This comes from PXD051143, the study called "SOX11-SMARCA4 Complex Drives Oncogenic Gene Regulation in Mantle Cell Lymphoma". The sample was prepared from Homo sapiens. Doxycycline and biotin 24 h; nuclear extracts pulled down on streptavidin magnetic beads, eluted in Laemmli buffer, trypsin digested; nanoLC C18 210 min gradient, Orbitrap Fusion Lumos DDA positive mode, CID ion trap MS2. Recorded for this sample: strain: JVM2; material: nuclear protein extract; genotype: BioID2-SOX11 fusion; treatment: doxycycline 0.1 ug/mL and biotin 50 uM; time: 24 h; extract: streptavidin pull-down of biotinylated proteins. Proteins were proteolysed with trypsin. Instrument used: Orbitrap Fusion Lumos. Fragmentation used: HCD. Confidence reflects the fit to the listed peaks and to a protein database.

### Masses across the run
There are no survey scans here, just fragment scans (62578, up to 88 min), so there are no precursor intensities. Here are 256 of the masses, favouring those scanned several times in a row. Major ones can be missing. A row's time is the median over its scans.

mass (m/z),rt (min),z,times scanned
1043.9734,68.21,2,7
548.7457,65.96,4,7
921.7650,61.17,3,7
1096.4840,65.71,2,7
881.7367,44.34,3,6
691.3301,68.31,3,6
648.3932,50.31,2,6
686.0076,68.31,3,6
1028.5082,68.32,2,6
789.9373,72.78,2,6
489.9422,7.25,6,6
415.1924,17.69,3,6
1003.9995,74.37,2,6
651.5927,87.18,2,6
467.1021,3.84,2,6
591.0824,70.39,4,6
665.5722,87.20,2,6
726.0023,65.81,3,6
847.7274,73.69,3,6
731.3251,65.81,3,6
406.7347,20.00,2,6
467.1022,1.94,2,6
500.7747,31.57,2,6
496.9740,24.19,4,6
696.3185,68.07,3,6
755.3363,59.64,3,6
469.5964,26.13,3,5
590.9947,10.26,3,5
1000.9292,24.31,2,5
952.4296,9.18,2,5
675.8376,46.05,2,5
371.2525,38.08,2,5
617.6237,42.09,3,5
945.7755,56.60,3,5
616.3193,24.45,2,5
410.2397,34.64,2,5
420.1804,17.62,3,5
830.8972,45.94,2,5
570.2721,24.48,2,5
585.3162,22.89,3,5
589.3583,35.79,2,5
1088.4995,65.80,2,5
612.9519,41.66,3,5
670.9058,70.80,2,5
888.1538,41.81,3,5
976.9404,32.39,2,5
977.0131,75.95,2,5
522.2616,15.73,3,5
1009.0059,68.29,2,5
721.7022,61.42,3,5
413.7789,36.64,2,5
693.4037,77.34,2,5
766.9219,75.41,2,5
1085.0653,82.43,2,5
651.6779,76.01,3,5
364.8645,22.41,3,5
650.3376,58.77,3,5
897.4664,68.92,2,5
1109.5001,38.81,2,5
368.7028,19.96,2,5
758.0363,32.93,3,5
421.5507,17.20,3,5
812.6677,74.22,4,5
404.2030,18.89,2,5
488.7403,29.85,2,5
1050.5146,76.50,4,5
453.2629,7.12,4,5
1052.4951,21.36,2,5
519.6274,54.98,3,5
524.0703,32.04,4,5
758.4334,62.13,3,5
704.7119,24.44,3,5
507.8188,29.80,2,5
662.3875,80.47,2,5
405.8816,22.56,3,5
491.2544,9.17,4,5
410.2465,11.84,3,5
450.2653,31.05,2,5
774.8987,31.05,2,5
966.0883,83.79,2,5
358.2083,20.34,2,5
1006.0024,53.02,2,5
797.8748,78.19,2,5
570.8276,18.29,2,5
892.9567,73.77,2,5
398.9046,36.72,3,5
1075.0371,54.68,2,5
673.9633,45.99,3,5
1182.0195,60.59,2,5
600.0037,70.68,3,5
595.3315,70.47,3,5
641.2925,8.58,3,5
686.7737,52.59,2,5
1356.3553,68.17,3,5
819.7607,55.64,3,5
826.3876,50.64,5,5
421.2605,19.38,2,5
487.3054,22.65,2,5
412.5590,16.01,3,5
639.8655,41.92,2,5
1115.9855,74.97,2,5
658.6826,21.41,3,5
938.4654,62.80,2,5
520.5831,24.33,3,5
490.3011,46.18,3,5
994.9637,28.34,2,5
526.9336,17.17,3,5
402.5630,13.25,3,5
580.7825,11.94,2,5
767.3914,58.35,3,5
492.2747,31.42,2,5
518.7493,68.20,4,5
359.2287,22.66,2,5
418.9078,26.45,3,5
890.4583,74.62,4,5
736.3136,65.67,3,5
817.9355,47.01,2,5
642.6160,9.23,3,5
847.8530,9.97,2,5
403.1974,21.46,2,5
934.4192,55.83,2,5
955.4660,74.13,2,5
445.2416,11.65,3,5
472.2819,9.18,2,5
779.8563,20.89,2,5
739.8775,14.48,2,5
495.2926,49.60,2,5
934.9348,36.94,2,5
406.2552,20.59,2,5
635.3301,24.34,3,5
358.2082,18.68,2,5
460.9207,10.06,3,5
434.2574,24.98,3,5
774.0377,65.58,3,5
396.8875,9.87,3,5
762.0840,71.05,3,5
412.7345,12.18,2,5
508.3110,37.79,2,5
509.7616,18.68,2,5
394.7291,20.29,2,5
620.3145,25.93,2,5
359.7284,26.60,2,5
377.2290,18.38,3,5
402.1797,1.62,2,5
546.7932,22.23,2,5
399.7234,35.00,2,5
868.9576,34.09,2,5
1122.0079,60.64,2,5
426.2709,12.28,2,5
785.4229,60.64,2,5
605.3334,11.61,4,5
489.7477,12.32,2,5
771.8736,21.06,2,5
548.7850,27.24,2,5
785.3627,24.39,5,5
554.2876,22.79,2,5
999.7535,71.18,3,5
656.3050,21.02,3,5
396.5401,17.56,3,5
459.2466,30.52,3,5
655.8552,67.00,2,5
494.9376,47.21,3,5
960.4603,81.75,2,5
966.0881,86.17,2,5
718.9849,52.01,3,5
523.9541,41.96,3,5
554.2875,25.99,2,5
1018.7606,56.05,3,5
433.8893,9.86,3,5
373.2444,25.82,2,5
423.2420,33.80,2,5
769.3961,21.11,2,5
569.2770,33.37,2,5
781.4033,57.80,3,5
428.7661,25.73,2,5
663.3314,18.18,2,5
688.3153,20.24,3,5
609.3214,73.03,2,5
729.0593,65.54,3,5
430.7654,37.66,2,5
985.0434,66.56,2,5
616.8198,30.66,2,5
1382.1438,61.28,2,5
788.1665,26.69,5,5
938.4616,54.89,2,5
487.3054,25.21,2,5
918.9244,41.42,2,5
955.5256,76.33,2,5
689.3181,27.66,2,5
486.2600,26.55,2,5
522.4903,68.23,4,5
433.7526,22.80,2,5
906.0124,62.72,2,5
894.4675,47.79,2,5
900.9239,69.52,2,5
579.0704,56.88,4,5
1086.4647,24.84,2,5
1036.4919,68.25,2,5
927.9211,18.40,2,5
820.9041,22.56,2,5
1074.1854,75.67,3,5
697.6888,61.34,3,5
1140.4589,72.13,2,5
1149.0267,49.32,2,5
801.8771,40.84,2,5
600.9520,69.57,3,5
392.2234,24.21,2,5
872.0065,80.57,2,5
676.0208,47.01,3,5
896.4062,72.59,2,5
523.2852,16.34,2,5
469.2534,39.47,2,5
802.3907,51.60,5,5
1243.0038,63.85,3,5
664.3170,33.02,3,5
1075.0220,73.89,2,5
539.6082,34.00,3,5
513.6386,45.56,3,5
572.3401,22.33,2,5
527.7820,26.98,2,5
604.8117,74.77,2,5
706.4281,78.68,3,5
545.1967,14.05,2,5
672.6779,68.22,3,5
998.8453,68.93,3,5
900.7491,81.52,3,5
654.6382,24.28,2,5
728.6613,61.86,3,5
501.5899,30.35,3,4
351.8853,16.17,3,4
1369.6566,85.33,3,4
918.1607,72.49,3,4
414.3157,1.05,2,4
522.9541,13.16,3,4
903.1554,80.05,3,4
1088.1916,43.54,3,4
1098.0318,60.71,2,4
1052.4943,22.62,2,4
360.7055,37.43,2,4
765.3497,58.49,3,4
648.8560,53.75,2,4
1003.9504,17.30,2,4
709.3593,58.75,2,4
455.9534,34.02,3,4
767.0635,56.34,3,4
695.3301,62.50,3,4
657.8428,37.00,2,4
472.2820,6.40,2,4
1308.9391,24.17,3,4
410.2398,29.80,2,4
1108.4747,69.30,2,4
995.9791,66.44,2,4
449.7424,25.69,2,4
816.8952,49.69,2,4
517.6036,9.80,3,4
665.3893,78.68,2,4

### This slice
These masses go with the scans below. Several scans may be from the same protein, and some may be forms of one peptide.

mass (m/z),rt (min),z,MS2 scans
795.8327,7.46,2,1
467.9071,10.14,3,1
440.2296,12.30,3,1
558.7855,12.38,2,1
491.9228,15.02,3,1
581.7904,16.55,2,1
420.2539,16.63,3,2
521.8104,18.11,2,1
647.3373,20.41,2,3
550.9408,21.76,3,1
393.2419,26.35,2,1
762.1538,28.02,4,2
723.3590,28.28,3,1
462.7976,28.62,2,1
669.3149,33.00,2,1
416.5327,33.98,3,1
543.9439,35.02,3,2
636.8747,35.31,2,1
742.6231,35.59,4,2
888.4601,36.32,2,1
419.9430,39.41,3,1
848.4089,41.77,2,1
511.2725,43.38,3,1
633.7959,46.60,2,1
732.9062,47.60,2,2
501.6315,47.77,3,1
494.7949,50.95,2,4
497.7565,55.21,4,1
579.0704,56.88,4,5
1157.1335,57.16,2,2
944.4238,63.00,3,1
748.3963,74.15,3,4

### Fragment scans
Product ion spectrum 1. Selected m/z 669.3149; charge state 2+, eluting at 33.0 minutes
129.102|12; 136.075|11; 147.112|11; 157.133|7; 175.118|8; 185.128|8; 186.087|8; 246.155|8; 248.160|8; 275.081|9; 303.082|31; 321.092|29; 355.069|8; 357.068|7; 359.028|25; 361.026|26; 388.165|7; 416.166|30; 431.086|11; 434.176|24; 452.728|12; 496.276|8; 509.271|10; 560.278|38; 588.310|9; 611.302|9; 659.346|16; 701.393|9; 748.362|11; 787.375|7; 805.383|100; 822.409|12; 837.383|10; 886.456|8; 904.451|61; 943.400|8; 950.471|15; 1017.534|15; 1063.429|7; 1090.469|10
Proposed sequence: no confident match

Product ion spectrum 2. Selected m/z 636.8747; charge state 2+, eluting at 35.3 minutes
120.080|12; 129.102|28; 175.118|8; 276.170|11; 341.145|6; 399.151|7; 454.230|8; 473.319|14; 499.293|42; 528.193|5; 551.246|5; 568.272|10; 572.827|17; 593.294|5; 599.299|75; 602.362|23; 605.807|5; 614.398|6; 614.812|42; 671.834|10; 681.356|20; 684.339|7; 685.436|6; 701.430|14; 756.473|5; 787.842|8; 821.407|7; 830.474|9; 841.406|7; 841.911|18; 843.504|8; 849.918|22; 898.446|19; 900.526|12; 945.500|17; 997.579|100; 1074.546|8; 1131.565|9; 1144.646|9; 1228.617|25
Proposed sequence: KFPGSAALVGAVR [very strong, 99%]
From: Death-inducer obliterator 1 (DIDO1, Q9BTC0)
Fragment assignments: 120.080 is F immonium; 175.118 is y1; 276.170 is b2; 499.293 is y11^2; 572.827 is y12^2; 614.398 is y6; 685.436 is y7; 756.473 is y8; 843.504 is y9; 900.526 is y10; 997.579 is y11; 1144.646 is y12

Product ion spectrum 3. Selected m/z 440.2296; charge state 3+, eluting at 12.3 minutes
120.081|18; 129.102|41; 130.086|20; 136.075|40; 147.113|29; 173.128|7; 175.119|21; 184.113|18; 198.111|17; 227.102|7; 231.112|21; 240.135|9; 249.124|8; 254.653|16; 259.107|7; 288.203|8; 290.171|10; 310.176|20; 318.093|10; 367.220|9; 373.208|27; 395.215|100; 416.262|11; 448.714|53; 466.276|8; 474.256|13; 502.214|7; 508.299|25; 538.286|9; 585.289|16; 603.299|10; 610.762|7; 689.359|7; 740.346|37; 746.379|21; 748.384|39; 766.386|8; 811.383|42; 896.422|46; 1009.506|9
Proposed sequence: RTHLASDDLYK [very strong, 99%]
From: Ribosome production factor 2 homolog (RPF2, Q9H7B2)
Fragment assignments: 129.102 is y1-H2O; 130.086 is y1-NH3; 136.075 is Y immonium; 147.113 is y1; 198.111 is b3^2; 254.653 is b4^2; 290.171 is b5^2; 310.176 is y2; 318.093 is int. SDD; 367.220 is a3; 395.215 is b3; 448.714 is b8^2; 508.299 is b4; 538.286 is y4; 740.346 is y6; 811.383 is y7; 896.422 is b8; 1009.506 is b9

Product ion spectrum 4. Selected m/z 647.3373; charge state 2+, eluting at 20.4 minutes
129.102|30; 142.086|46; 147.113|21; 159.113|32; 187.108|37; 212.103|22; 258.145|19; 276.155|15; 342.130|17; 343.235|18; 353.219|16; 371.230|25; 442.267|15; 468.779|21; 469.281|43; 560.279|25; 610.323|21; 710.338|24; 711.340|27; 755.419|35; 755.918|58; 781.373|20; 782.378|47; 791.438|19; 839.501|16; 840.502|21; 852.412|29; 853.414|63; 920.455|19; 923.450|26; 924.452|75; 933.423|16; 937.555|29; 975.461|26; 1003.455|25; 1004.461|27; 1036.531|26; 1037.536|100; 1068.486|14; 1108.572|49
Proposed sequence: K[Carboxymethyl]ALAAAGYDVEK [moderate, 75%]; or something else [very weak, 25%]
From: Histone H1.4 (H1-4, P10412) (or a close relative), if the peptide is right
Fragment assignments: 129.102 is y1-H2O; 147.113 is y1; 159.113 is a1; 258.145 is b2; 276.155 is y2; 343.235 is a3; 353.219 is b3-H2O; 371.230 is b3; 442.267 is b4; 710.338 is y6; 781.373 is y7; 852.412 is y8; 923.450 is y9; 1036.531 is y10

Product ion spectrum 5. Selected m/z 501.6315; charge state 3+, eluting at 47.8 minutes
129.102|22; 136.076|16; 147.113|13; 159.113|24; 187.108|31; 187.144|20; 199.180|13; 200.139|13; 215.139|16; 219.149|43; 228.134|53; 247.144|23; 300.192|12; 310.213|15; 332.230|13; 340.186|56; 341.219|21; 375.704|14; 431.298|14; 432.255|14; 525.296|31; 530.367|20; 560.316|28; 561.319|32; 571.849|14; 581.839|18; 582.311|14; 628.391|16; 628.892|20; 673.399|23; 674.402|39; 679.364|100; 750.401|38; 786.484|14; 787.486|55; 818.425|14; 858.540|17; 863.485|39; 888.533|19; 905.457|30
Proposed sequence: LNILK[Carboxymethyl]LAPGGHVGR [moderate, 75%]; or something else [very weak, 25%]
From: Large ribosomal subunit protein uL4 (RPL4, P36578), if the peptide is right
Fragment assignments: 200.139 is a2; 228.134 is b2; 340.186 is y7^2; 341.219 is b3; 375.704 is y8^2; 581.839 is y11^2; 582.311 is y6; 679.364 is y7; 750.401 is y8; 863.485 is y9

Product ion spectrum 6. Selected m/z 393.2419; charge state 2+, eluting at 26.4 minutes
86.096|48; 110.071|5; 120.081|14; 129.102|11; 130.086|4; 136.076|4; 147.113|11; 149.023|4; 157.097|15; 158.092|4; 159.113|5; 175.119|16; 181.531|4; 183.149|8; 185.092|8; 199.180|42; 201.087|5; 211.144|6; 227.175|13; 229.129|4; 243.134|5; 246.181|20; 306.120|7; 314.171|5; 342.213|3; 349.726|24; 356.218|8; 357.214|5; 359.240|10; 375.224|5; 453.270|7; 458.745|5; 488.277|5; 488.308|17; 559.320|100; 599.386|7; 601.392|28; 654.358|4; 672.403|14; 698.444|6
Proposed sequence: SPLLEVK [very strong, 99%]
From: Kinesin-like protein KIFC1 (KIFC1, Q9BW19)
Fragment assignments: 86.096 is L/I immonium; 129.102 is y1-H2O; 130.086 is y1-NH3; 147.113 is y1; 157.097 is a2; 185.092 is b2; 246.181 is y2; 349.726 is y6^2; 356.218 is int. LLE; 357.214 is y3-H2O; 375.224 is y3; 453.270 is int. PLLE; 488.308 is y4; 601.392 is y5; 698.444 is y6

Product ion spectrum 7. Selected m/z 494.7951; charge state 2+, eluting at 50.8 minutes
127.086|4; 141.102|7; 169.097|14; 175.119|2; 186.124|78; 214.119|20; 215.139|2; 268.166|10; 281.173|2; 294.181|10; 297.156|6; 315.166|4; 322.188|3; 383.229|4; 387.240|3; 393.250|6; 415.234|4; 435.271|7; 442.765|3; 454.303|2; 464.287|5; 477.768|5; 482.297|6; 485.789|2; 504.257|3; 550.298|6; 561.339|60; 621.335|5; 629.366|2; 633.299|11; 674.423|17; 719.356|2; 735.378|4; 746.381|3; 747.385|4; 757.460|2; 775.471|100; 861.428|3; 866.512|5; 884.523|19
Proposed sequence: NVTLPAVFK [very strong, 99%]
From: Large ribosomal subunit protein uL4 (RPL4, P36578)
Fragment assignments: 141.102 is int. PA-CO; 169.097 is int. PA; 186.124 is a2; 214.119 is b2; 215.139 is int. TL; 268.166 is int. PAV; 281.173 is y5^2; 294.181 is y2; 297.156 is b3-H2O; 315.166 is b3; 383.229 is int. TLPA; 393.250 is y3; 415.234 is int. PAVF; 464.287 is y4; 485.789 is p-H2O^2; 561.339 is y5; 674.423 is y6; 757.460 is y7-H2O; 775.471 is y7
Further peaks fit a co-eluting peptide: ARFEELNADLFR, 3+, precursor 494.26. Ions: 175.119 is y1; 322.188 is y2; 435.271 is y3; 504.257 is b4; 550.298 is y4; 621.335 is y5; 633.299 is b5; 735.378 is y6; 746.381 is b6

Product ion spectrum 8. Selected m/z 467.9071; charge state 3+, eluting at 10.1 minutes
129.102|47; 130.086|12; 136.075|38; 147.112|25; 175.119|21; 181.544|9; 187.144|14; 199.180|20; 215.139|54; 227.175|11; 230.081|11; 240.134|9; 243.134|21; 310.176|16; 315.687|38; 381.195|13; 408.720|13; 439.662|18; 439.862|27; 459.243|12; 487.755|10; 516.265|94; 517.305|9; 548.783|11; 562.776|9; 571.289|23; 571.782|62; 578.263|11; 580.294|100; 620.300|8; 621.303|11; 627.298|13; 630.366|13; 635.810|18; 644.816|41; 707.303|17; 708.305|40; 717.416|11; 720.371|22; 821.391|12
Proposed sequence: LEQGGTADGLRER [very strong, 99%]
From: U4/U6.U5 tri-snRNP-associated protein 1 (SART1, O43290)
Fragment assignments: 175.119 is y1; 215.139 is a2; 243.134 is b2; 315.687 is y5^2; 408.720 is y7^2; 459.243 is y8^2; 487.755 is y9^2; 516.265 is y10^2; 571.289 is y11-H2O^2; 571.782 is y11-NH3^2; 580.294 is y11^2; 630.366 is y5; 635.810 is y12-H2O^2; 644.816 is y12^2

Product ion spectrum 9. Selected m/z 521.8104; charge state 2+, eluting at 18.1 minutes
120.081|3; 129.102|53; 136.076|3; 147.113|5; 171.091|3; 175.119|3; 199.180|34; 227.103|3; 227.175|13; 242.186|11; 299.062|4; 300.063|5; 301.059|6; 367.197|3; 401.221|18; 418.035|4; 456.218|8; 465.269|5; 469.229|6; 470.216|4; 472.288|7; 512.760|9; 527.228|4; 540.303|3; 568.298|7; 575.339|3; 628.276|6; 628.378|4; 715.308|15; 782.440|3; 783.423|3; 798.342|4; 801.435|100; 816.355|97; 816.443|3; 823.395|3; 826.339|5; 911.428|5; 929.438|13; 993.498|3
Proposed sequence: LKPEELVSK [very strong, 99%]
From: Death-inducer obliterator 1 (DIDO1, Q9BTC0)
Fragment assignments: 129.102 is y1-H2O; 147.113 is y1; 242.186 is b2; 401.221 is y7^2; 465.269 is y8^2; 469.229 is int. PEEL; 568.298 is int. PEELV; 575.339 is y5; 783.423 is y7-H2O; 801.435 is y7
Further peaks fit a co-eluting peptide: LLTSTC[Carbamidomethyl]GYK, 2+, precursor 521.77. Ions: 227.175 is b2; 367.197 is y3; 527.228 is y4; 628.276 is y5; 715.308 is y6; 816.355 is y7; 929.438 is y8

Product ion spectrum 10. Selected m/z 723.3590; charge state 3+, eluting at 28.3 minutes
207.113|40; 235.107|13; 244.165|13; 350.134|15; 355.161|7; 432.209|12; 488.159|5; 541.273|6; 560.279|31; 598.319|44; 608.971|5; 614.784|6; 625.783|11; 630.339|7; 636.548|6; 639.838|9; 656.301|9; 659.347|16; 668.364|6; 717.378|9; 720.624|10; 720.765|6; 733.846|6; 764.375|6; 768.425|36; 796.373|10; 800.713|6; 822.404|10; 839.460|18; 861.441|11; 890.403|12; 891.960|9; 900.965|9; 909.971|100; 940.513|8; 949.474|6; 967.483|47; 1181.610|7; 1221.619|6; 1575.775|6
Proposed sequence: SFDPSAREPPGSTAGLPQEPK [very strong, 99%]
From: Death-inducer obliterator 1 (DIDO1, Q9BTC0)
Fragment assignments: 207.113 is a2; 235.107 is b2; 244.165 is y2; 350.134 is b3; 355.161 is int. PQE; 541.273 is int. PSARE; 598.319 is y5; 614.784 is b12^2; 639.838 is y13^2; 656.301 is b13-H2O^2; 768.425 is y7; 839.460 is y8; 861.441 is y17^2; 890.403 is b8; 900.965 is y18-H2O^2; 909.971 is y18^2; 940.513 is y9; 967.483 is y19^2; 1181.610 is y12

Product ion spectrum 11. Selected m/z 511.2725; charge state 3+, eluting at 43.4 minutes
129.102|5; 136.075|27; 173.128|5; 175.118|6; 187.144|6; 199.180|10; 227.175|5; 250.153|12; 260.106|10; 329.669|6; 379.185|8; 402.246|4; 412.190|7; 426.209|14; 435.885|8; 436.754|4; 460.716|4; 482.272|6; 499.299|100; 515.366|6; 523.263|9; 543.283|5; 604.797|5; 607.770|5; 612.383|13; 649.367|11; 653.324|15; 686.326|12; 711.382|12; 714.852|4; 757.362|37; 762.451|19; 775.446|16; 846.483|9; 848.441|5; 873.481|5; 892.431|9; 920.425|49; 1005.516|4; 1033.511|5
Proposed sequence: GRPDPYAYIPLNR [very strong, 99%]
From: RRP12-like protein (RRP12, Q5JTH9)
Fragment assignments: 136.075 is Y immonium; 175.118 is y1; 250.153 is y4^2; 379.185 is b7^2; 402.246 is y3; 426.209 is b4; 460.716 is b8^2; 482.272 is y4-NH3; 499.299 is y4; 523.263 is b5; 612.383 is y5; 686.326 is b6; 757.362 is b7; 775.446 is y6; 846.483 is y7; 892.431 is a8; 920.425 is b8; 1005.516 is a9; 1033.511 is b9

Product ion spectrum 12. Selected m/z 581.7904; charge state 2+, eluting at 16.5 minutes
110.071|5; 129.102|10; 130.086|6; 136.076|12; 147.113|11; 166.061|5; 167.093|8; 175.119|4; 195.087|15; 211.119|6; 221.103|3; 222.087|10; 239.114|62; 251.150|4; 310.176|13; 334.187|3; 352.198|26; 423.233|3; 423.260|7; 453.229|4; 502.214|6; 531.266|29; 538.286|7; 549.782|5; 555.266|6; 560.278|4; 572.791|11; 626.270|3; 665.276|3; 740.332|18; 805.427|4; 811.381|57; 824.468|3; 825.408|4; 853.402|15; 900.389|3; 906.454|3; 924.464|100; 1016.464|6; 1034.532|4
Against scan 3, the neutral mass is about 156.10 Da lighter. Shared peaks include scan 3's y1, y2, y4 and y7. Moved by the same mass: scan 3's b3 to 239.114 (b2 here), b4 to 352.198 (b3 here), b9 to 853.402 (b8 here).
Proposed sequence: THLASDDLYK [very strong, 99%]
From: Ribosome production factor 2 homolog (RPF2, Q9H7B2)
Fragment assignments: 110.071 is H immonium; 129.102 is y1-H2O; 130.086 is y1-NH3; 136.076 is Y immonium; 147.113 is y1; 211.119 is a2; 221.103 is b2-H2O; 239.114 is b2; 251.150 is int. HL; 310.176 is y2; 334.187 is b3-H2O; 352.198 is b3; 423.233 is b4; 423.260 is y3; 531.266 is y9^2; 538.286 is y4; 811.381 is y7; 825.408 is a8; 853.402 is b8; 906.454 is y8-H2O; 924.464 is y8; 1016.464 is b9

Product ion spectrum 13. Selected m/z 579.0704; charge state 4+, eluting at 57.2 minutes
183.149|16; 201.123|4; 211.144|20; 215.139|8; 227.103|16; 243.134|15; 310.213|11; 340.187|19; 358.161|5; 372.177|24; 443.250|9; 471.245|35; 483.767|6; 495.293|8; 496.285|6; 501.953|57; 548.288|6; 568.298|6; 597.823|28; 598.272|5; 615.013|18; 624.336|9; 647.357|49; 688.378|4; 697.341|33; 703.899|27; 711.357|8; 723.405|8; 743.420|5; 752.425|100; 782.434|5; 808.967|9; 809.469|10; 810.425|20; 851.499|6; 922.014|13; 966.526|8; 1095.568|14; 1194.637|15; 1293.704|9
Proposed sequence: IEEVPELPLVVEDKVEGYKK [very strong, 99%]
From: Large ribosomal subunit protein uL4 (RPL4, P36578)
Fragment assignments: 183.149 is int. LP-CO; 211.144 is int. LP; 215.139 is a2; 227.103 is int. PE; 243.134 is b2; 310.213 is int. PLV; 340.187 is int. PEL; 358.161 is int. EEV; 372.177 is b3; 443.250 is a4; 471.245 is b4; 483.767 is y8^2; 495.293 is y4; 501.953 is y13^3; 548.288 is y9^2; 568.298 is b5; 597.823 is y10^2; 615.013 is y16^3; 624.336 is y5; 647.357 is y11^2; 697.341 is b6; 703.899 is y12^2; 723.405 is y6; 743.420 is y13-H2O^2; 752.425 is y13^2; 782.434 is a7; 808.967 is y14^2; 809.469 is y14^2 13C; 810.425 is b7; 851.499 is y7; 922.014 is y16^2; 966.526 is y8; 1095.568 is y9; 1194.637 is y10; 1293.704 is y11

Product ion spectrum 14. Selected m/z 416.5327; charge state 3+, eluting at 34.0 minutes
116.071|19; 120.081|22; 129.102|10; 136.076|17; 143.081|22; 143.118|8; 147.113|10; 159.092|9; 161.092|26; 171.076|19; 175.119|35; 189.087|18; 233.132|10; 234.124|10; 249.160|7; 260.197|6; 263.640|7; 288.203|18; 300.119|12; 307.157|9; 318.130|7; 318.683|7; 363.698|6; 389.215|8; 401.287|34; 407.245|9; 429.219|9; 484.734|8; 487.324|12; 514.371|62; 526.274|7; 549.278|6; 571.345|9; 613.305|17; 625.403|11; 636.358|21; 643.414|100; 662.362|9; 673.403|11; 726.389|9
Proposed sequence: NFEMLSHVDR [very strong, 99%]
From: Zinc finger MYM-type protein 3 (ZMYM3, Q14202)
Fragment assignments: 120.081 is F immonium; 175.119 is y1; 234.124 is a2; 263.640 is y4^2; 307.157 is y5^2; 363.698 is y6^2; 389.215 is y3; 429.219 is y7^2; 484.734 is y8-H2O^2; 526.274 is y4; 613.305 is y5; 726.389 is y6

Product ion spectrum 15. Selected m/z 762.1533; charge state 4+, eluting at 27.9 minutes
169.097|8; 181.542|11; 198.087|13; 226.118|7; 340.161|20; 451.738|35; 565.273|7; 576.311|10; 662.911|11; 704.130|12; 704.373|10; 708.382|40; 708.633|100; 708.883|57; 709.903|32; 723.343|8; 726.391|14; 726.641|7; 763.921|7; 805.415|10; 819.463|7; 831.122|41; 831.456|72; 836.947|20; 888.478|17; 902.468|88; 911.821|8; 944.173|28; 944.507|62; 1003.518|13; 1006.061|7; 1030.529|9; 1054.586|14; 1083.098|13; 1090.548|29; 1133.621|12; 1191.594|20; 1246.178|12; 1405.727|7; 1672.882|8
Proposed sequence: GSAPAGNPGATGPPLKPAVTLTSTPTQGESKR [very strong, 99%]
From: Chromodomain-helicase-DNA-binding protein 8 (CHD8, Q9HCK8)
Fragment assignments: 169.097 is int. AP; 198.087 is b3-H2O; 226.118 is int. PAG; 340.161 is int. PAGN; 451.738 is y8^2; 576.311 is y5; 704.373 is y6; 708.382 is y29^4; 708.633 is y29^4 13C; 708.883 is y29^4 13C2; 805.415 is y7; 831.122 is y25^3; 831.456 is y25^3 13C; 836.947 is y16^2; 902.468 is y8; 911.821 is y28^3; 944.173 is y29^3; 944.507 is y29^3 13C; 1003.518 is y9; 1006.061 is y19^2; 1054.586 is y20^2; 1083.098 is y21^2; 1090.548 is y10; 1133.621 is y22^2; 1191.594 is y11; 1246.178 is y25^2; 1405.727 is y13; 1672.882 is y16

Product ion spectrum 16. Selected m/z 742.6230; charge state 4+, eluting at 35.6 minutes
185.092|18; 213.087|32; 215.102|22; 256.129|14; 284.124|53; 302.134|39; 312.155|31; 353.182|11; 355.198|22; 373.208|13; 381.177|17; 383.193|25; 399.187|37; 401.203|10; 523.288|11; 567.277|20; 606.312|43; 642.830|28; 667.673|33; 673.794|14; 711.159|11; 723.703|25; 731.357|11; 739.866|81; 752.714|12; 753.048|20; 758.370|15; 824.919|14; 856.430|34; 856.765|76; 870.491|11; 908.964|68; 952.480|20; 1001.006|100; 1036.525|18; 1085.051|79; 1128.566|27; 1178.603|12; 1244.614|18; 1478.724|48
Proposed sequence: VDSVPDVSPAPSPAGIPHGSQTIGNHFQR [strong, 90%]
From: AT-rich interactive domain-containing protein 2 (ARID2, Q68CP9)
Fragment assignments: 185.092 is int. SP; 213.087 is int. PD; 215.102 is b2; 256.129 is int. SPA; 284.124 is b3-H2O; 302.134 is b3; 312.155 is int. VPD; 353.182 is int. SPAP; 355.198 is int. VSPA; 373.208 is a4; 383.193 is b4-H2O; 399.187 is int. DSVP; 401.203 is b4; 523.288 is int. PSPAGI; 567.277 is int. PDVSPA; 606.312 is y17^3; 667.673 is y19^3; 723.703 is y21^3; 731.357 is y13-NH3^2; 739.866 is y13^2; 752.714 is y22^3; 753.048 is y22^3 13C; 758.370 is y6; 824.919 is y15^2; 856.430 is y25^3; 856.765 is y25^3 13C; 908.964 is y17^2; 952.480 is y18^2; 1001.006 is y19^2; 1036.525 is y20^2; 1085.051 is y21^2; 1128.566 is y22^2; 1244.614 is y11; 1478.724 is y13

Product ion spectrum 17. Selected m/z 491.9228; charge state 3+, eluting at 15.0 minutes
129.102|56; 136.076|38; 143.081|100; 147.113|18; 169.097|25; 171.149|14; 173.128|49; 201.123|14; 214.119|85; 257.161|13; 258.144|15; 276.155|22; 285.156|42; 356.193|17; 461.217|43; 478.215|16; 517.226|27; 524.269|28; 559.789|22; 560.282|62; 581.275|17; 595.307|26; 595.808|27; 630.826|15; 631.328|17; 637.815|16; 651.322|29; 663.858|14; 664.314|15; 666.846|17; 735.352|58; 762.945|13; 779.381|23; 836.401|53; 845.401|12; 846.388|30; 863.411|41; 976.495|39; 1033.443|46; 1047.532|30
Proposed sequence: AAAAAAALQAK[Carboxymethyl]SDEK [moderate, 75%]; or something else [very weak, 25%]
From: Large ribosomal subunit protein uL4 (RPL4, P36578), if the peptide is right
Fragment assignments: 129.102 is y1-H2O; 143.081 is b2; 147.113 is y1; 214.119 is b3; 257.161 is a4; 258.144 is y2-H2O; 276.155 is y2; 285.156 is b4; 356.193 is b5; 478.215 is y4; 524.269 is y9^2; 559.789 is y10^2; 595.307 is y11^2; 595.808 is y11^2 13C; 630.826 is y12^2; 631.328 is y12^2 13C; 664.314 is y5; 735.352 is y6; 845.401 is y7-H2O; 846.388 is y7-NH3; 863.411 is y7; 976.495 is y8; 1047.532 is y9

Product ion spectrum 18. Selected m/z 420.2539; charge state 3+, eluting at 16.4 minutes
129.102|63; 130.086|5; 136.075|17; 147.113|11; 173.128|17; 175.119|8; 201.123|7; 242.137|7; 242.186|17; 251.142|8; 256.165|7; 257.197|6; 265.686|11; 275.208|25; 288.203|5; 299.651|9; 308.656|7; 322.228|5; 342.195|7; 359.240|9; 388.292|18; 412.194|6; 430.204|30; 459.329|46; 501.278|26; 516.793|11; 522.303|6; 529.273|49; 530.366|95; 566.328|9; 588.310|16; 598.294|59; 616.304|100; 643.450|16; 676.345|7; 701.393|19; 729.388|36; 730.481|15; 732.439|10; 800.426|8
Proposed sequence: ERSGVSLAALKK [very strong, 99%]
From: Histone H1.4 (H1-4, P10412) (or a close relative)
Fragment assignments: 129.102 is y1-H2O; 130.086 is y1-NH3; 147.113 is y1; 173.128 is int. SL-CO; 201.123 is int. SL; 242.186 is int. LK; 256.165 is int. LAA; 257.197 is y2-H2O; 265.686 is y5^2; 275.208 is y2; 299.651 is b6-H2O^2; 308.656 is b6^2; 322.228 is y6^2; 388.292 is y3; 412.194 is b4-H2O; 430.204 is b4; 459.329 is y4; 501.278 is a5; 529.273 is b5; 530.366 is y5; 588.310 is a6; 598.294 is b6-H2O; 616.304 is b6; 643.450 is y6; 701.393 is a7; 729.388 is b7; 730.481 is y7; 800.426 is b8

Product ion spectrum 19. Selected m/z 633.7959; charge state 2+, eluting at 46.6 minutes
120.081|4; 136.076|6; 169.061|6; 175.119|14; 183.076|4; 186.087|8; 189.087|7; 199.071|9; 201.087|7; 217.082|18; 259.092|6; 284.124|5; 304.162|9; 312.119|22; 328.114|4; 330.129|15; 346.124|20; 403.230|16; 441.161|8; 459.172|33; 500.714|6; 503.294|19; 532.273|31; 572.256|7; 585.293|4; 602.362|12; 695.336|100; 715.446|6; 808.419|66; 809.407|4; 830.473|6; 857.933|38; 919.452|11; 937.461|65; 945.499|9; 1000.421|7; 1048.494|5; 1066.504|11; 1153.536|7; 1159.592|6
Proposed sequence: [Acetyl]-ASEELYEVER [very strong, 99%]
From: Isoform 2 of Chromodomain Y-like protein (CDYL, Q9Y232-2)
Fragment assignments: 136.076 is Y immonium; 175.119 is y1; 183.076 is b2-H2O; 189.087 is int. SE-CO; 199.071 is int. SE-H2O; 201.087 is b2; 217.082 is int. SE; 259.092 is int. EE; 304.162 is y2; 312.119 is b3-H2O; 328.114 is int. SEE-H2O; 330.129 is b3; 346.124 is int. SEE; 403.230 is y3; 441.161 is b4-H2O; 459.172 is b4; 532.273 is y4; 572.256 is b5; 695.336 is y5; 808.419 is y6; 919.452 is y7-H2O; 937.461 is y7; 1048.494 is y8-H2O; 1066.504 is y8; 1153.536 is y9
Further peaks fit a co-eluting peptide: GQPSNKEDVDDLVSQLR, 3+, precursor 633.98. Ions: 186.087 is b2; 503.294 is y4; 602.362 is y5; 715.446 is y6; 830.473 is y7; 945.499 is y8; 1159.592 is y10

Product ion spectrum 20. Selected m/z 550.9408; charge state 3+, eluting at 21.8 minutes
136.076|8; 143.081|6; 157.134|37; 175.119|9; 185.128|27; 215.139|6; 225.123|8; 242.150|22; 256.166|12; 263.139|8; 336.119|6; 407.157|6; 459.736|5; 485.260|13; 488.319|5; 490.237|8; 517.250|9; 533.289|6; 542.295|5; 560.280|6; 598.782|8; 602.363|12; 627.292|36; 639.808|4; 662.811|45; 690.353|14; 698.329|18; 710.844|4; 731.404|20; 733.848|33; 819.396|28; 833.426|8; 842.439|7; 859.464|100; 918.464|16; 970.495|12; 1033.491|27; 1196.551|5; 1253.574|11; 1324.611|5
Proposed sequence: not identified

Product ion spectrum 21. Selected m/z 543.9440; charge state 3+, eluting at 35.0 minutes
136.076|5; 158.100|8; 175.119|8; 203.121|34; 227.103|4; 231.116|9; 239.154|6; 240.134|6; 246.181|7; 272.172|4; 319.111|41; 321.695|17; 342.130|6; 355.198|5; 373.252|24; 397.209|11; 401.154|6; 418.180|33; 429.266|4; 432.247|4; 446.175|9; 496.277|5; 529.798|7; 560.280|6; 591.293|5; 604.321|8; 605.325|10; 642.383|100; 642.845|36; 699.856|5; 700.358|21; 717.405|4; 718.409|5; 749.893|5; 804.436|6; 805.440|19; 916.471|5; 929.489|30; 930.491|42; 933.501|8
Proposed sequence: IEAEEKAAAQERER [weak, 60%]; or MVDPEKPQLGMIDR as its M+1 isotope [very weak, 15%]; or something else [very weak, 25%]
Different peptides fit this precursor.
From: Caldesmon (CALD1, Q05682), if the peptide is right
Fragment assignments, taking the likeliest candidate: 175.119 is y1; 529.798 is y9^2; 700.358 is b6; 930.491 is y8

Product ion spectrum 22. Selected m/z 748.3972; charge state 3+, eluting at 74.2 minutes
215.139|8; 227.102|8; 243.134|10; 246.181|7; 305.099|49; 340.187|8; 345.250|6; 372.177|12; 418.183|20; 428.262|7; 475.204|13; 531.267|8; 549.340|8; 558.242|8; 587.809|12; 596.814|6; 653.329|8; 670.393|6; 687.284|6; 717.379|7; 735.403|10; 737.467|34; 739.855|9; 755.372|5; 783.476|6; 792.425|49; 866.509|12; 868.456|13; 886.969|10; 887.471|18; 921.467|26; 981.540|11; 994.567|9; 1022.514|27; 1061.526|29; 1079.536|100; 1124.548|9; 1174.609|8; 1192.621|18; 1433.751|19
Proposed sequence: IEEVPELPLVVEDK[Carboxymethyl]VEGYK [very weak, 30%]; or something else [moderate, 70%]
From: Large ribosomal subunit protein uL4 (RPL4, P36578), if the peptide is right
Fragment assignments: 215.139 is a2; 243.134 is b2; 372.177 is b3; 717.379 is y12^2; 886.969 is y15^2; 887.471 is y15^2 13C; 1124.548 is y9; 1433.751 is y12

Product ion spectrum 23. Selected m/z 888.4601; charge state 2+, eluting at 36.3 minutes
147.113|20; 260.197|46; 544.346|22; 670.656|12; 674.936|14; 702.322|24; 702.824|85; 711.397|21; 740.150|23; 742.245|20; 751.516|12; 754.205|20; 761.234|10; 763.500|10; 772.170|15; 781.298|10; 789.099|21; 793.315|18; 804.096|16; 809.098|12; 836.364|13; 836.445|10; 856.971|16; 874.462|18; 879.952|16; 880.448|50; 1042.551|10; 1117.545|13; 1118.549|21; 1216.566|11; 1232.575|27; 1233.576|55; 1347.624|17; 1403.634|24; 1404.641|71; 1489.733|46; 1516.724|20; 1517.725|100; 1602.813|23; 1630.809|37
Proposed sequence: R[Methyl]GPC[Carbamidomethyl]IIYNEDNGIIK [strong, 85%]; or something else [very weak, 15%]
From: Large ribosomal subunit protein uL4 (RPL4, P36578)
Fragment assignments: 147.113 is y1; 260.197 is y2; 544.346 is y5; 702.322 is b12^2; 711.397 is b6; 874.462 is b7; 879.952 is p-NH3^2; 1117.545 is b9; 1232.575 is b10; 1403.634 is b12; 1516.724 is b13

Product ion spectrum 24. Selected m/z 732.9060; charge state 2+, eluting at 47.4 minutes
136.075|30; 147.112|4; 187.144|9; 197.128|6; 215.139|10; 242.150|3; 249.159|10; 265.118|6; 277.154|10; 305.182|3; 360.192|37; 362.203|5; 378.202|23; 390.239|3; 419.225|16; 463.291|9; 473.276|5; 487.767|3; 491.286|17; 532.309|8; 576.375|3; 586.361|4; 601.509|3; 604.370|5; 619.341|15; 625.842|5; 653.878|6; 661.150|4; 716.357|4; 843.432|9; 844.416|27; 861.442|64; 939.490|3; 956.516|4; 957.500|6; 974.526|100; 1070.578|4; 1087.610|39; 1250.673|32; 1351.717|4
Proposed sequence: LTYLLQNSLGGSAK [very strong, 99%]
From: Kinesin-like protein KIFC1 (KIFC1, Q9BW19)
Fragment assignments: 136.075 is Y immonium; 147.112 is y1; 187.144 is a2; 197.128 is b2-H2O; 215.139 is b2; 242.150 is int. LQ; 249.159 is int. YL-CO; 265.118 is int. TY; 277.154 is int. YL; 305.182 is y3; 360.192 is b3-H2O; 362.203 is y4; 378.202 is b3; 390.239 is int. YLL; 419.225 is y5; 463.291 is a4; 473.276 is b4-H2O; 487.767 is y10^2; 491.286 is b4; 532.309 is y6; 576.375 is a5; 586.361 is b5-H2O; 604.370 is b5; 619.341 is y7; 625.842 is y12^2; 716.357 is y8-NH3; 843.432 is y9-H2O; 844.416 is y9-NH3; 861.442 is y9; 956.516 is y10-H2O; 957.500 is y10-NH3; 974.526 is y10; 1070.578 is y11-NH3; 1087.610 is y11; 1250.673 is y12; 1351.717 is y13

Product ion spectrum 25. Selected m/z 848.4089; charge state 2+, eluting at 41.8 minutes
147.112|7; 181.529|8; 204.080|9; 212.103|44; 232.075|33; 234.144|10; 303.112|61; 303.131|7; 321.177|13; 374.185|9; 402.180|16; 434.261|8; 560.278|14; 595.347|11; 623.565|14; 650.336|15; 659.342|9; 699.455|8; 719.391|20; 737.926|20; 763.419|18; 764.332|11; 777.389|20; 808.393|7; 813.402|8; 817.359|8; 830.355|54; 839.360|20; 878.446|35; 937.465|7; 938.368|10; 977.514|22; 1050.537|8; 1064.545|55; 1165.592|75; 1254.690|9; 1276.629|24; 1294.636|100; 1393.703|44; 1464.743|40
Proposed sequence: AC[Carbamidomethyl]AVETSVDLSEISSK [very strong, 99%]
From: Cell division cycle-associated protein 2 (CDCA2, Q69YH5)
Fragment assignments: 147.112 is y1; 204.080 is a2; 232.075 is b2; 234.144 is y2; 303.112 is b3; 321.177 is y3; 374.185 is a4; 402.180 is b4; 434.261 is y4; 650.336 is y6; 763.419 is y7; 878.446 is y8; 977.514 is y9; 1064.545 is y10; 1165.592 is y11; 1276.629 is y12-H2O; 1294.636 is y12; 1393.703 is y13; 1464.743 is y14

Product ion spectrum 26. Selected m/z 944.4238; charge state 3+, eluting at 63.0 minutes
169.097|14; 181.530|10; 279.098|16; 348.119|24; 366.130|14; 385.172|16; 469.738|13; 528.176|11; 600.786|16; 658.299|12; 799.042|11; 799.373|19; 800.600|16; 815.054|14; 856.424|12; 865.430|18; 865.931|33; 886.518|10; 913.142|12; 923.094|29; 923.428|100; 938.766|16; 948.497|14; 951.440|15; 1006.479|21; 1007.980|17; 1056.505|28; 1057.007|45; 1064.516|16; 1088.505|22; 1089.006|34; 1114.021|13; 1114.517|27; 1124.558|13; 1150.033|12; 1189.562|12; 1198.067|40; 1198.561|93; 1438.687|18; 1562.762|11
Proposed sequence: C[Pyro-carbamidomethyl]PEGTKPM[Oxidation]LIFAGDDFDVTEDYRR [very weak, 35%]; or something else [moderate, 65%]
From: Ribosome production factor 2 homolog (RPF2, Q9H7B2), if the peptide is right
Fragment assignments: 469.738 is y7^2; 528.176 is b5; 600.786 is y9^2; 658.299 is y10^2; 923.094 is p-CH4SO^3; 1056.505 is y18-CH4SO^2; 1057.007 is y18-CH4SO^2 13C; 1088.505 is y18^2; 1089.006 is y18^2 13C

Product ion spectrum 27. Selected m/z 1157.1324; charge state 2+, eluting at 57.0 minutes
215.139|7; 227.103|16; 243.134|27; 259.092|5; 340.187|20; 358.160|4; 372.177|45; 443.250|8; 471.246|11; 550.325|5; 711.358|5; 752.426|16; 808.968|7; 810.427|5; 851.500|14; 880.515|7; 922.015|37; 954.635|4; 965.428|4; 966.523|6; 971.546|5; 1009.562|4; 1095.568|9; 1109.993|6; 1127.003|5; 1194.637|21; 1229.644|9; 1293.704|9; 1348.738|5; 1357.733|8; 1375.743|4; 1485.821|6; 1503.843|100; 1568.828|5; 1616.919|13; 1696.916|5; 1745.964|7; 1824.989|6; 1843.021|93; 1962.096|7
Same neutral mass as scan 13, at another charge and at about the same time. Recurring here: that scan's y7, y8, y9, y10, y11, y13^2, y14^2 and y16^2.
Proposed sequence: IEEVPELPLVVEDKVEGYKK [very strong, 99%]
From: Large ribosomal subunit protein uL4 (RPL4, P36578)
Fragment assignments: 215.139 is a2; 227.103 is int. PE; 243.134 is b2; 259.092 is int. EE; 340.187 is int. PEL; 358.160 is int. EEV; 372.177 is b3; 443.250 is a4; 471.246 is b4; 550.325 is int. PELPL; 752.426 is y13^2; 808.968 is y14^2; 810.427 is b7; 851.500 is y7; 922.015 is y16^2; 966.523 is y8; 971.546 is y17^2; 1095.568 is y9; 1194.637 is y10; 1293.704 is y11; 1485.821 is y13-H2O; 1503.843 is y13; 1616.919 is y14; 1745.964 is y15; 1843.021 is y16

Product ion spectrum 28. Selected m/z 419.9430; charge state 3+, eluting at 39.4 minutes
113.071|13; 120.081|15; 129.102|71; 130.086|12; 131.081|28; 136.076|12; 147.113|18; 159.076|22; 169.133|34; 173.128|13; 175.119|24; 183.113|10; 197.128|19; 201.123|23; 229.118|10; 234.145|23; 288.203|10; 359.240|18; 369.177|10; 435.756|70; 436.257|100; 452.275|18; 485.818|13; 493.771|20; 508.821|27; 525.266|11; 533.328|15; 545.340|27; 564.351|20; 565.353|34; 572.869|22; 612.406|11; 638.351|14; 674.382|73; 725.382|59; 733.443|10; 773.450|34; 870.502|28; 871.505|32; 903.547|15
Proposed sequence: IKLGLK[Lactyl]SLVSK [weak, 50%]; or IKLGIK[Lactyl]SLVSK [very weak, 20%]; or something else [very weak, 30%]
These differ only by I and L, which have the same mass.
From: Histone H1.4 (H1-4, P10412) (or a close relative), if the peptide is right
Fragment assignments, taking the likeliest candidate: 129.102 is y1-H2O; 130.086 is y1-NH3; 147.113 is y1; 169.133 is b3-H2O^2; 234.145 is y2; 452.275 is y8^2; 508.821 is y9^2; 533.328 is y5; 564.351 is y10-NH3^2; 572.869 is y10^2; 733.443 is y6; 903.547 is y8

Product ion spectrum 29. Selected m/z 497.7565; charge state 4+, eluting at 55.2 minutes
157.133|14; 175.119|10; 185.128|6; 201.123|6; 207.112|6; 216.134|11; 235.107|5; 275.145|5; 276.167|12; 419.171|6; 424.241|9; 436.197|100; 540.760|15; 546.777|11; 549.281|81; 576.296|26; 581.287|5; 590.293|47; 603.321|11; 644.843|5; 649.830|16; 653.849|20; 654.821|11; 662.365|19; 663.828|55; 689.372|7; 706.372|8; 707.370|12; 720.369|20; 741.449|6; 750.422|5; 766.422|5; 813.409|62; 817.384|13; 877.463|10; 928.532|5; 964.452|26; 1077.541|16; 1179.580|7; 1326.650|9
Proposed sequence: FSKPDSDRFVFLLC[Carbamidomethyl]TR [very strong, 99%]
From: Chromodomain-helicase-DNA-binding protein 8 (CHD8, Q9HCK8) (or a close relative)
Fragment assignments: 175.119 is y1; 207.112 is a2; 216.134 is int. SK; 235.107 is b2; 275.145 is y4^2; 276.167 is y2; 419.171 is y3-NH3; 436.197 is y3; 540.760 is b9^2; 549.281 is y4; 581.287 is b10-H2O^2; 590.293 is b10^2; 654.821 is b11-H2O^2; 662.365 is y5; 663.828 is b11^2; 707.370 is y11^2; 720.369 is b12^2; 813.409 is y13^2; 877.463 is y14^2; 1179.580 is b10; 1326.650 is b11

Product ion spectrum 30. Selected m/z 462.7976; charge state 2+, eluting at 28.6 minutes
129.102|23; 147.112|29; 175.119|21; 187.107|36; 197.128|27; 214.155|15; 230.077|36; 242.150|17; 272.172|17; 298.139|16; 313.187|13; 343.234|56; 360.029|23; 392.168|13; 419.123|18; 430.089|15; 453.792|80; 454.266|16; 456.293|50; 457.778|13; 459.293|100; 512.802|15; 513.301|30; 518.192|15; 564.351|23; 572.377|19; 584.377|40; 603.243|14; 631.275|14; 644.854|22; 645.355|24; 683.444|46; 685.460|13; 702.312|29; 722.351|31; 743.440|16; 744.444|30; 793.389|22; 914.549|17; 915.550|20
Proposed sequence: QLVLQPVK [very strong, 99%]
From: Chromodomain-helicase-DNA-binding protein 8 (CHD8, Q9HCK8)
Fragment assignments: 129.102 is y1-H2O; 147.112 is y1; 214.155 is a2; 242.150 is b2; 343.234 is y3; 453.792 is p-H2O^2; 454.266 is y4-NH3; 564.351 is b5-H2O; 584.377 is y5; 683.444 is y6

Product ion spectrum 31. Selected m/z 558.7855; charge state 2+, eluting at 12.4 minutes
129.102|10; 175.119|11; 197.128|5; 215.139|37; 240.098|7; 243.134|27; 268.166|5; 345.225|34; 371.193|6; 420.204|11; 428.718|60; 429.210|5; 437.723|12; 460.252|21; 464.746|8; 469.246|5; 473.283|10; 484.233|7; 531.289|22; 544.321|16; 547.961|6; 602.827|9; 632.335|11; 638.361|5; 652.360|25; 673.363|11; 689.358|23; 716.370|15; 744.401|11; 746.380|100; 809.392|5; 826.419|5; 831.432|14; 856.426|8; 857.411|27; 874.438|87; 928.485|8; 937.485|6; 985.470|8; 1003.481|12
Against scan 8, this peptide measures about 285.14 Da lighter. The peaks in common include scan 8's b2 and y1. Moved by the same mass, divided by the ion's charge: scan 8's y5 to 345.225 (y3 here), y11^2 to 437.723 (y9^2 here).
Proposed sequence: LEQGGTADGLR [very strong, 99%]
From: U4/U6.U5 tri-snRNP-associated protein 1 (SART1, O43290)
Fragment assignments: 175.119 is y1; 215.139 is a2; 243.134 is b2; 345.225 is y3; 371.193 is b3; 428.718 is y9-H2O^2; 429.210 is y9-NH3^2; 437.723 is y9^2; 460.252 is y4; 531.289 is y5; 632.335 is y6; 689.358 is y7; 746.380 is y8; 856.426 is y9-H2O; 857.411 is y9-NH3; 874.438 is y9; 985.470 is y10-H2O; 1003.481 is y10

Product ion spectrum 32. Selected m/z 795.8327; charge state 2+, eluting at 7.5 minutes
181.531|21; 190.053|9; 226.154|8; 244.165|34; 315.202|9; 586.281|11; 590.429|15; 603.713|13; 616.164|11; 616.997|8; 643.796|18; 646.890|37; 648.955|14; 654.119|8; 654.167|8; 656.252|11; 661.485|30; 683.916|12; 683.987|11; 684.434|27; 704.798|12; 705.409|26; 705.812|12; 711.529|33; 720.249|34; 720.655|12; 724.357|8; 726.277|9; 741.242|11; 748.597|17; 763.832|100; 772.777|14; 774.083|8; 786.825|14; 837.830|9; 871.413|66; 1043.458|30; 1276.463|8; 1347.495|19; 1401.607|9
Proposed sequence: [Acetyl]-M[Oxidation]DDKGDPSNEEAPK [very strong, 99%]
From: Death-inducer obliterator 1 (DIDO1, Q9BTC0)
Fragment assignments: 190.053 is b1; 226.154 is y2-H2O; 244.165 is y2; 315.202 is y3; 586.281 is y11^2; 643.796 is y12^2; 656.252 is b6-CH4SO; 720.249 is b6; 763.832 is p-CH4SO^2; 786.825 is p-H2O^2; 871.413 is y8; 1043.458 is y10; 1276.463 is b11; 1347.495 is b12; 1401.607 is y13

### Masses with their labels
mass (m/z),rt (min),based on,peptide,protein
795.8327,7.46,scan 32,[Acetyl]-M[Oxidation]DDKGDPSNEEAPK,DIDO1
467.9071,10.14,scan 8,LEQGGTADGLRER,SART1
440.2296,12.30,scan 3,RTHLASDDLYK,RPF2
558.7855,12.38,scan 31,LEQGGTADGLR,SART1
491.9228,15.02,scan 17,AAAAAAALQAK[Carboxymethyl]SDEK (uncertain),"RPL4, if the peptide is right"
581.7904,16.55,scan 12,THLASDDLYK,RPF2
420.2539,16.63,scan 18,ERSGVSLAALKK,H1-4 (or a close relative)
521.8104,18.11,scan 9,LKPEELVSK,DIDO1
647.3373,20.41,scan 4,K[Carboxymethyl]ALAAAGYDVEK (uncertain),"H1-4 (or a close relative), if the peptide is right"
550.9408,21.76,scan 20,unknown,-
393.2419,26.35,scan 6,SPLLEVK,KIFC1
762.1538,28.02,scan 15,GSAPAGNPGATGPPLKPAVTLTSTPTQGESKR,CHD8
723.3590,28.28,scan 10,SFDPSAREPPGSTAGLPQEPK,DIDO1
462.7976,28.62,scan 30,QLVLQPVK,CHD8
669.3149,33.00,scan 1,unknown,-
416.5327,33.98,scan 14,NFEMLSHVDR,ZMYM3
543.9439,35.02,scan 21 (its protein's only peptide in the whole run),IEAEEKAAAQERER (uncertain),"CALD1, if the peptide is right (rests on one peptide)"
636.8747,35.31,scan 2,KFPGSAALVGAVR,DIDO1
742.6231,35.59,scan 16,VDSVPDVSPAPSPAGIPHGSQTIGNHFQR,ARID2
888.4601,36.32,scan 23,R[Methyl]GPC[Carbamidomethyl]IIYNEDNGIIK,RPL4
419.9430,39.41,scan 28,IKLGLK[Lactyl]SLVSK (uncertain),"H1-4 (or a close relative), if the peptide is right"
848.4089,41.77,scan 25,AC[Carbamidomethyl]AVETSVDLSEISSK,CDCA2
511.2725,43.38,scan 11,GRPDPYAYIPLNR,RRP12
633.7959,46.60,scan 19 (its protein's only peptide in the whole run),[Acetyl]-ASEELYEVER,CDYL (rests on one peptide)
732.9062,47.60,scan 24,LTYLLQNSLGGSAK,KIFC1
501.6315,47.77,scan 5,LNILK[Carboxymethyl]LAPGGHVGR (uncertain),"RPL4, if the peptide is right"
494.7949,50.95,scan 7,NVTLPAVFK,RPL4
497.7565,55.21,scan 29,FSKPDSDRFVFLLC[Carbamidomethyl]TR,CHD8 (or a close relative)
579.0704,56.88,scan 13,IEEVPELPLVVEDKVEGYKK,RPL4
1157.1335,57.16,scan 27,IEEVPELPLVVEDKVEGYKK,RPL4
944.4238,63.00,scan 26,C[Pyro-carbamidomethyl]PEGTKPM[Oxidation]LIFAGDDFDVTEDYRR (only a guess),"RPF2, if the peptide is right"
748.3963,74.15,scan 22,IEEVPELPLVVEDK[Carboxymethyl]VEGYK (only a guess),"RPL4, if the peptide is right"

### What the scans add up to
- Scans 2, 9, 10 and 32: 4 peptides of Death-inducer obliterator 1 (DIDO1, Q9BTC0). These scans cover residues 1-14, 627-639, 757-765 and 1327-1347 of its 2240 residues.
- Scans 3 and 12: 2 peptides of Ribosome production factor 2 homolog (RPF2, Q9H7B2). These scans cover residues 227-237 of its 306 residues. Scan 26 may belong here too.
- Scans 6 and 24: 2 peptides of Kinesin-like protein KIFC1 (KIFC1, Q9BW19). These scans cover residues 6-12 and 620-633 of its 673 residues.
- Scans 7, 13, 23 and 27: 3 peptides of Large ribosomal subunit protein uL4 (RPL4, P36578). These scans cover residues 21-29, 144-163 and 205-219 of its 427 residues. Scans 5, 17 and 22 may belong here too.
- Scans 8 and 31: 2 peptides of U4/U6.U5 tri-snRNP-associated protein 1 (SART1, O43290). These scans cover residues 351-363 of its 800 residues.
- Scans 15, 29 and 30: 3 peptides of Chromodomain-helicase-DNA-binding protein 8 (CHD8, Q9HCK8). These scans cover residues 247-286 and 1195-1210 of its 2581 residues. 1 of the peptides could also come from a close relative.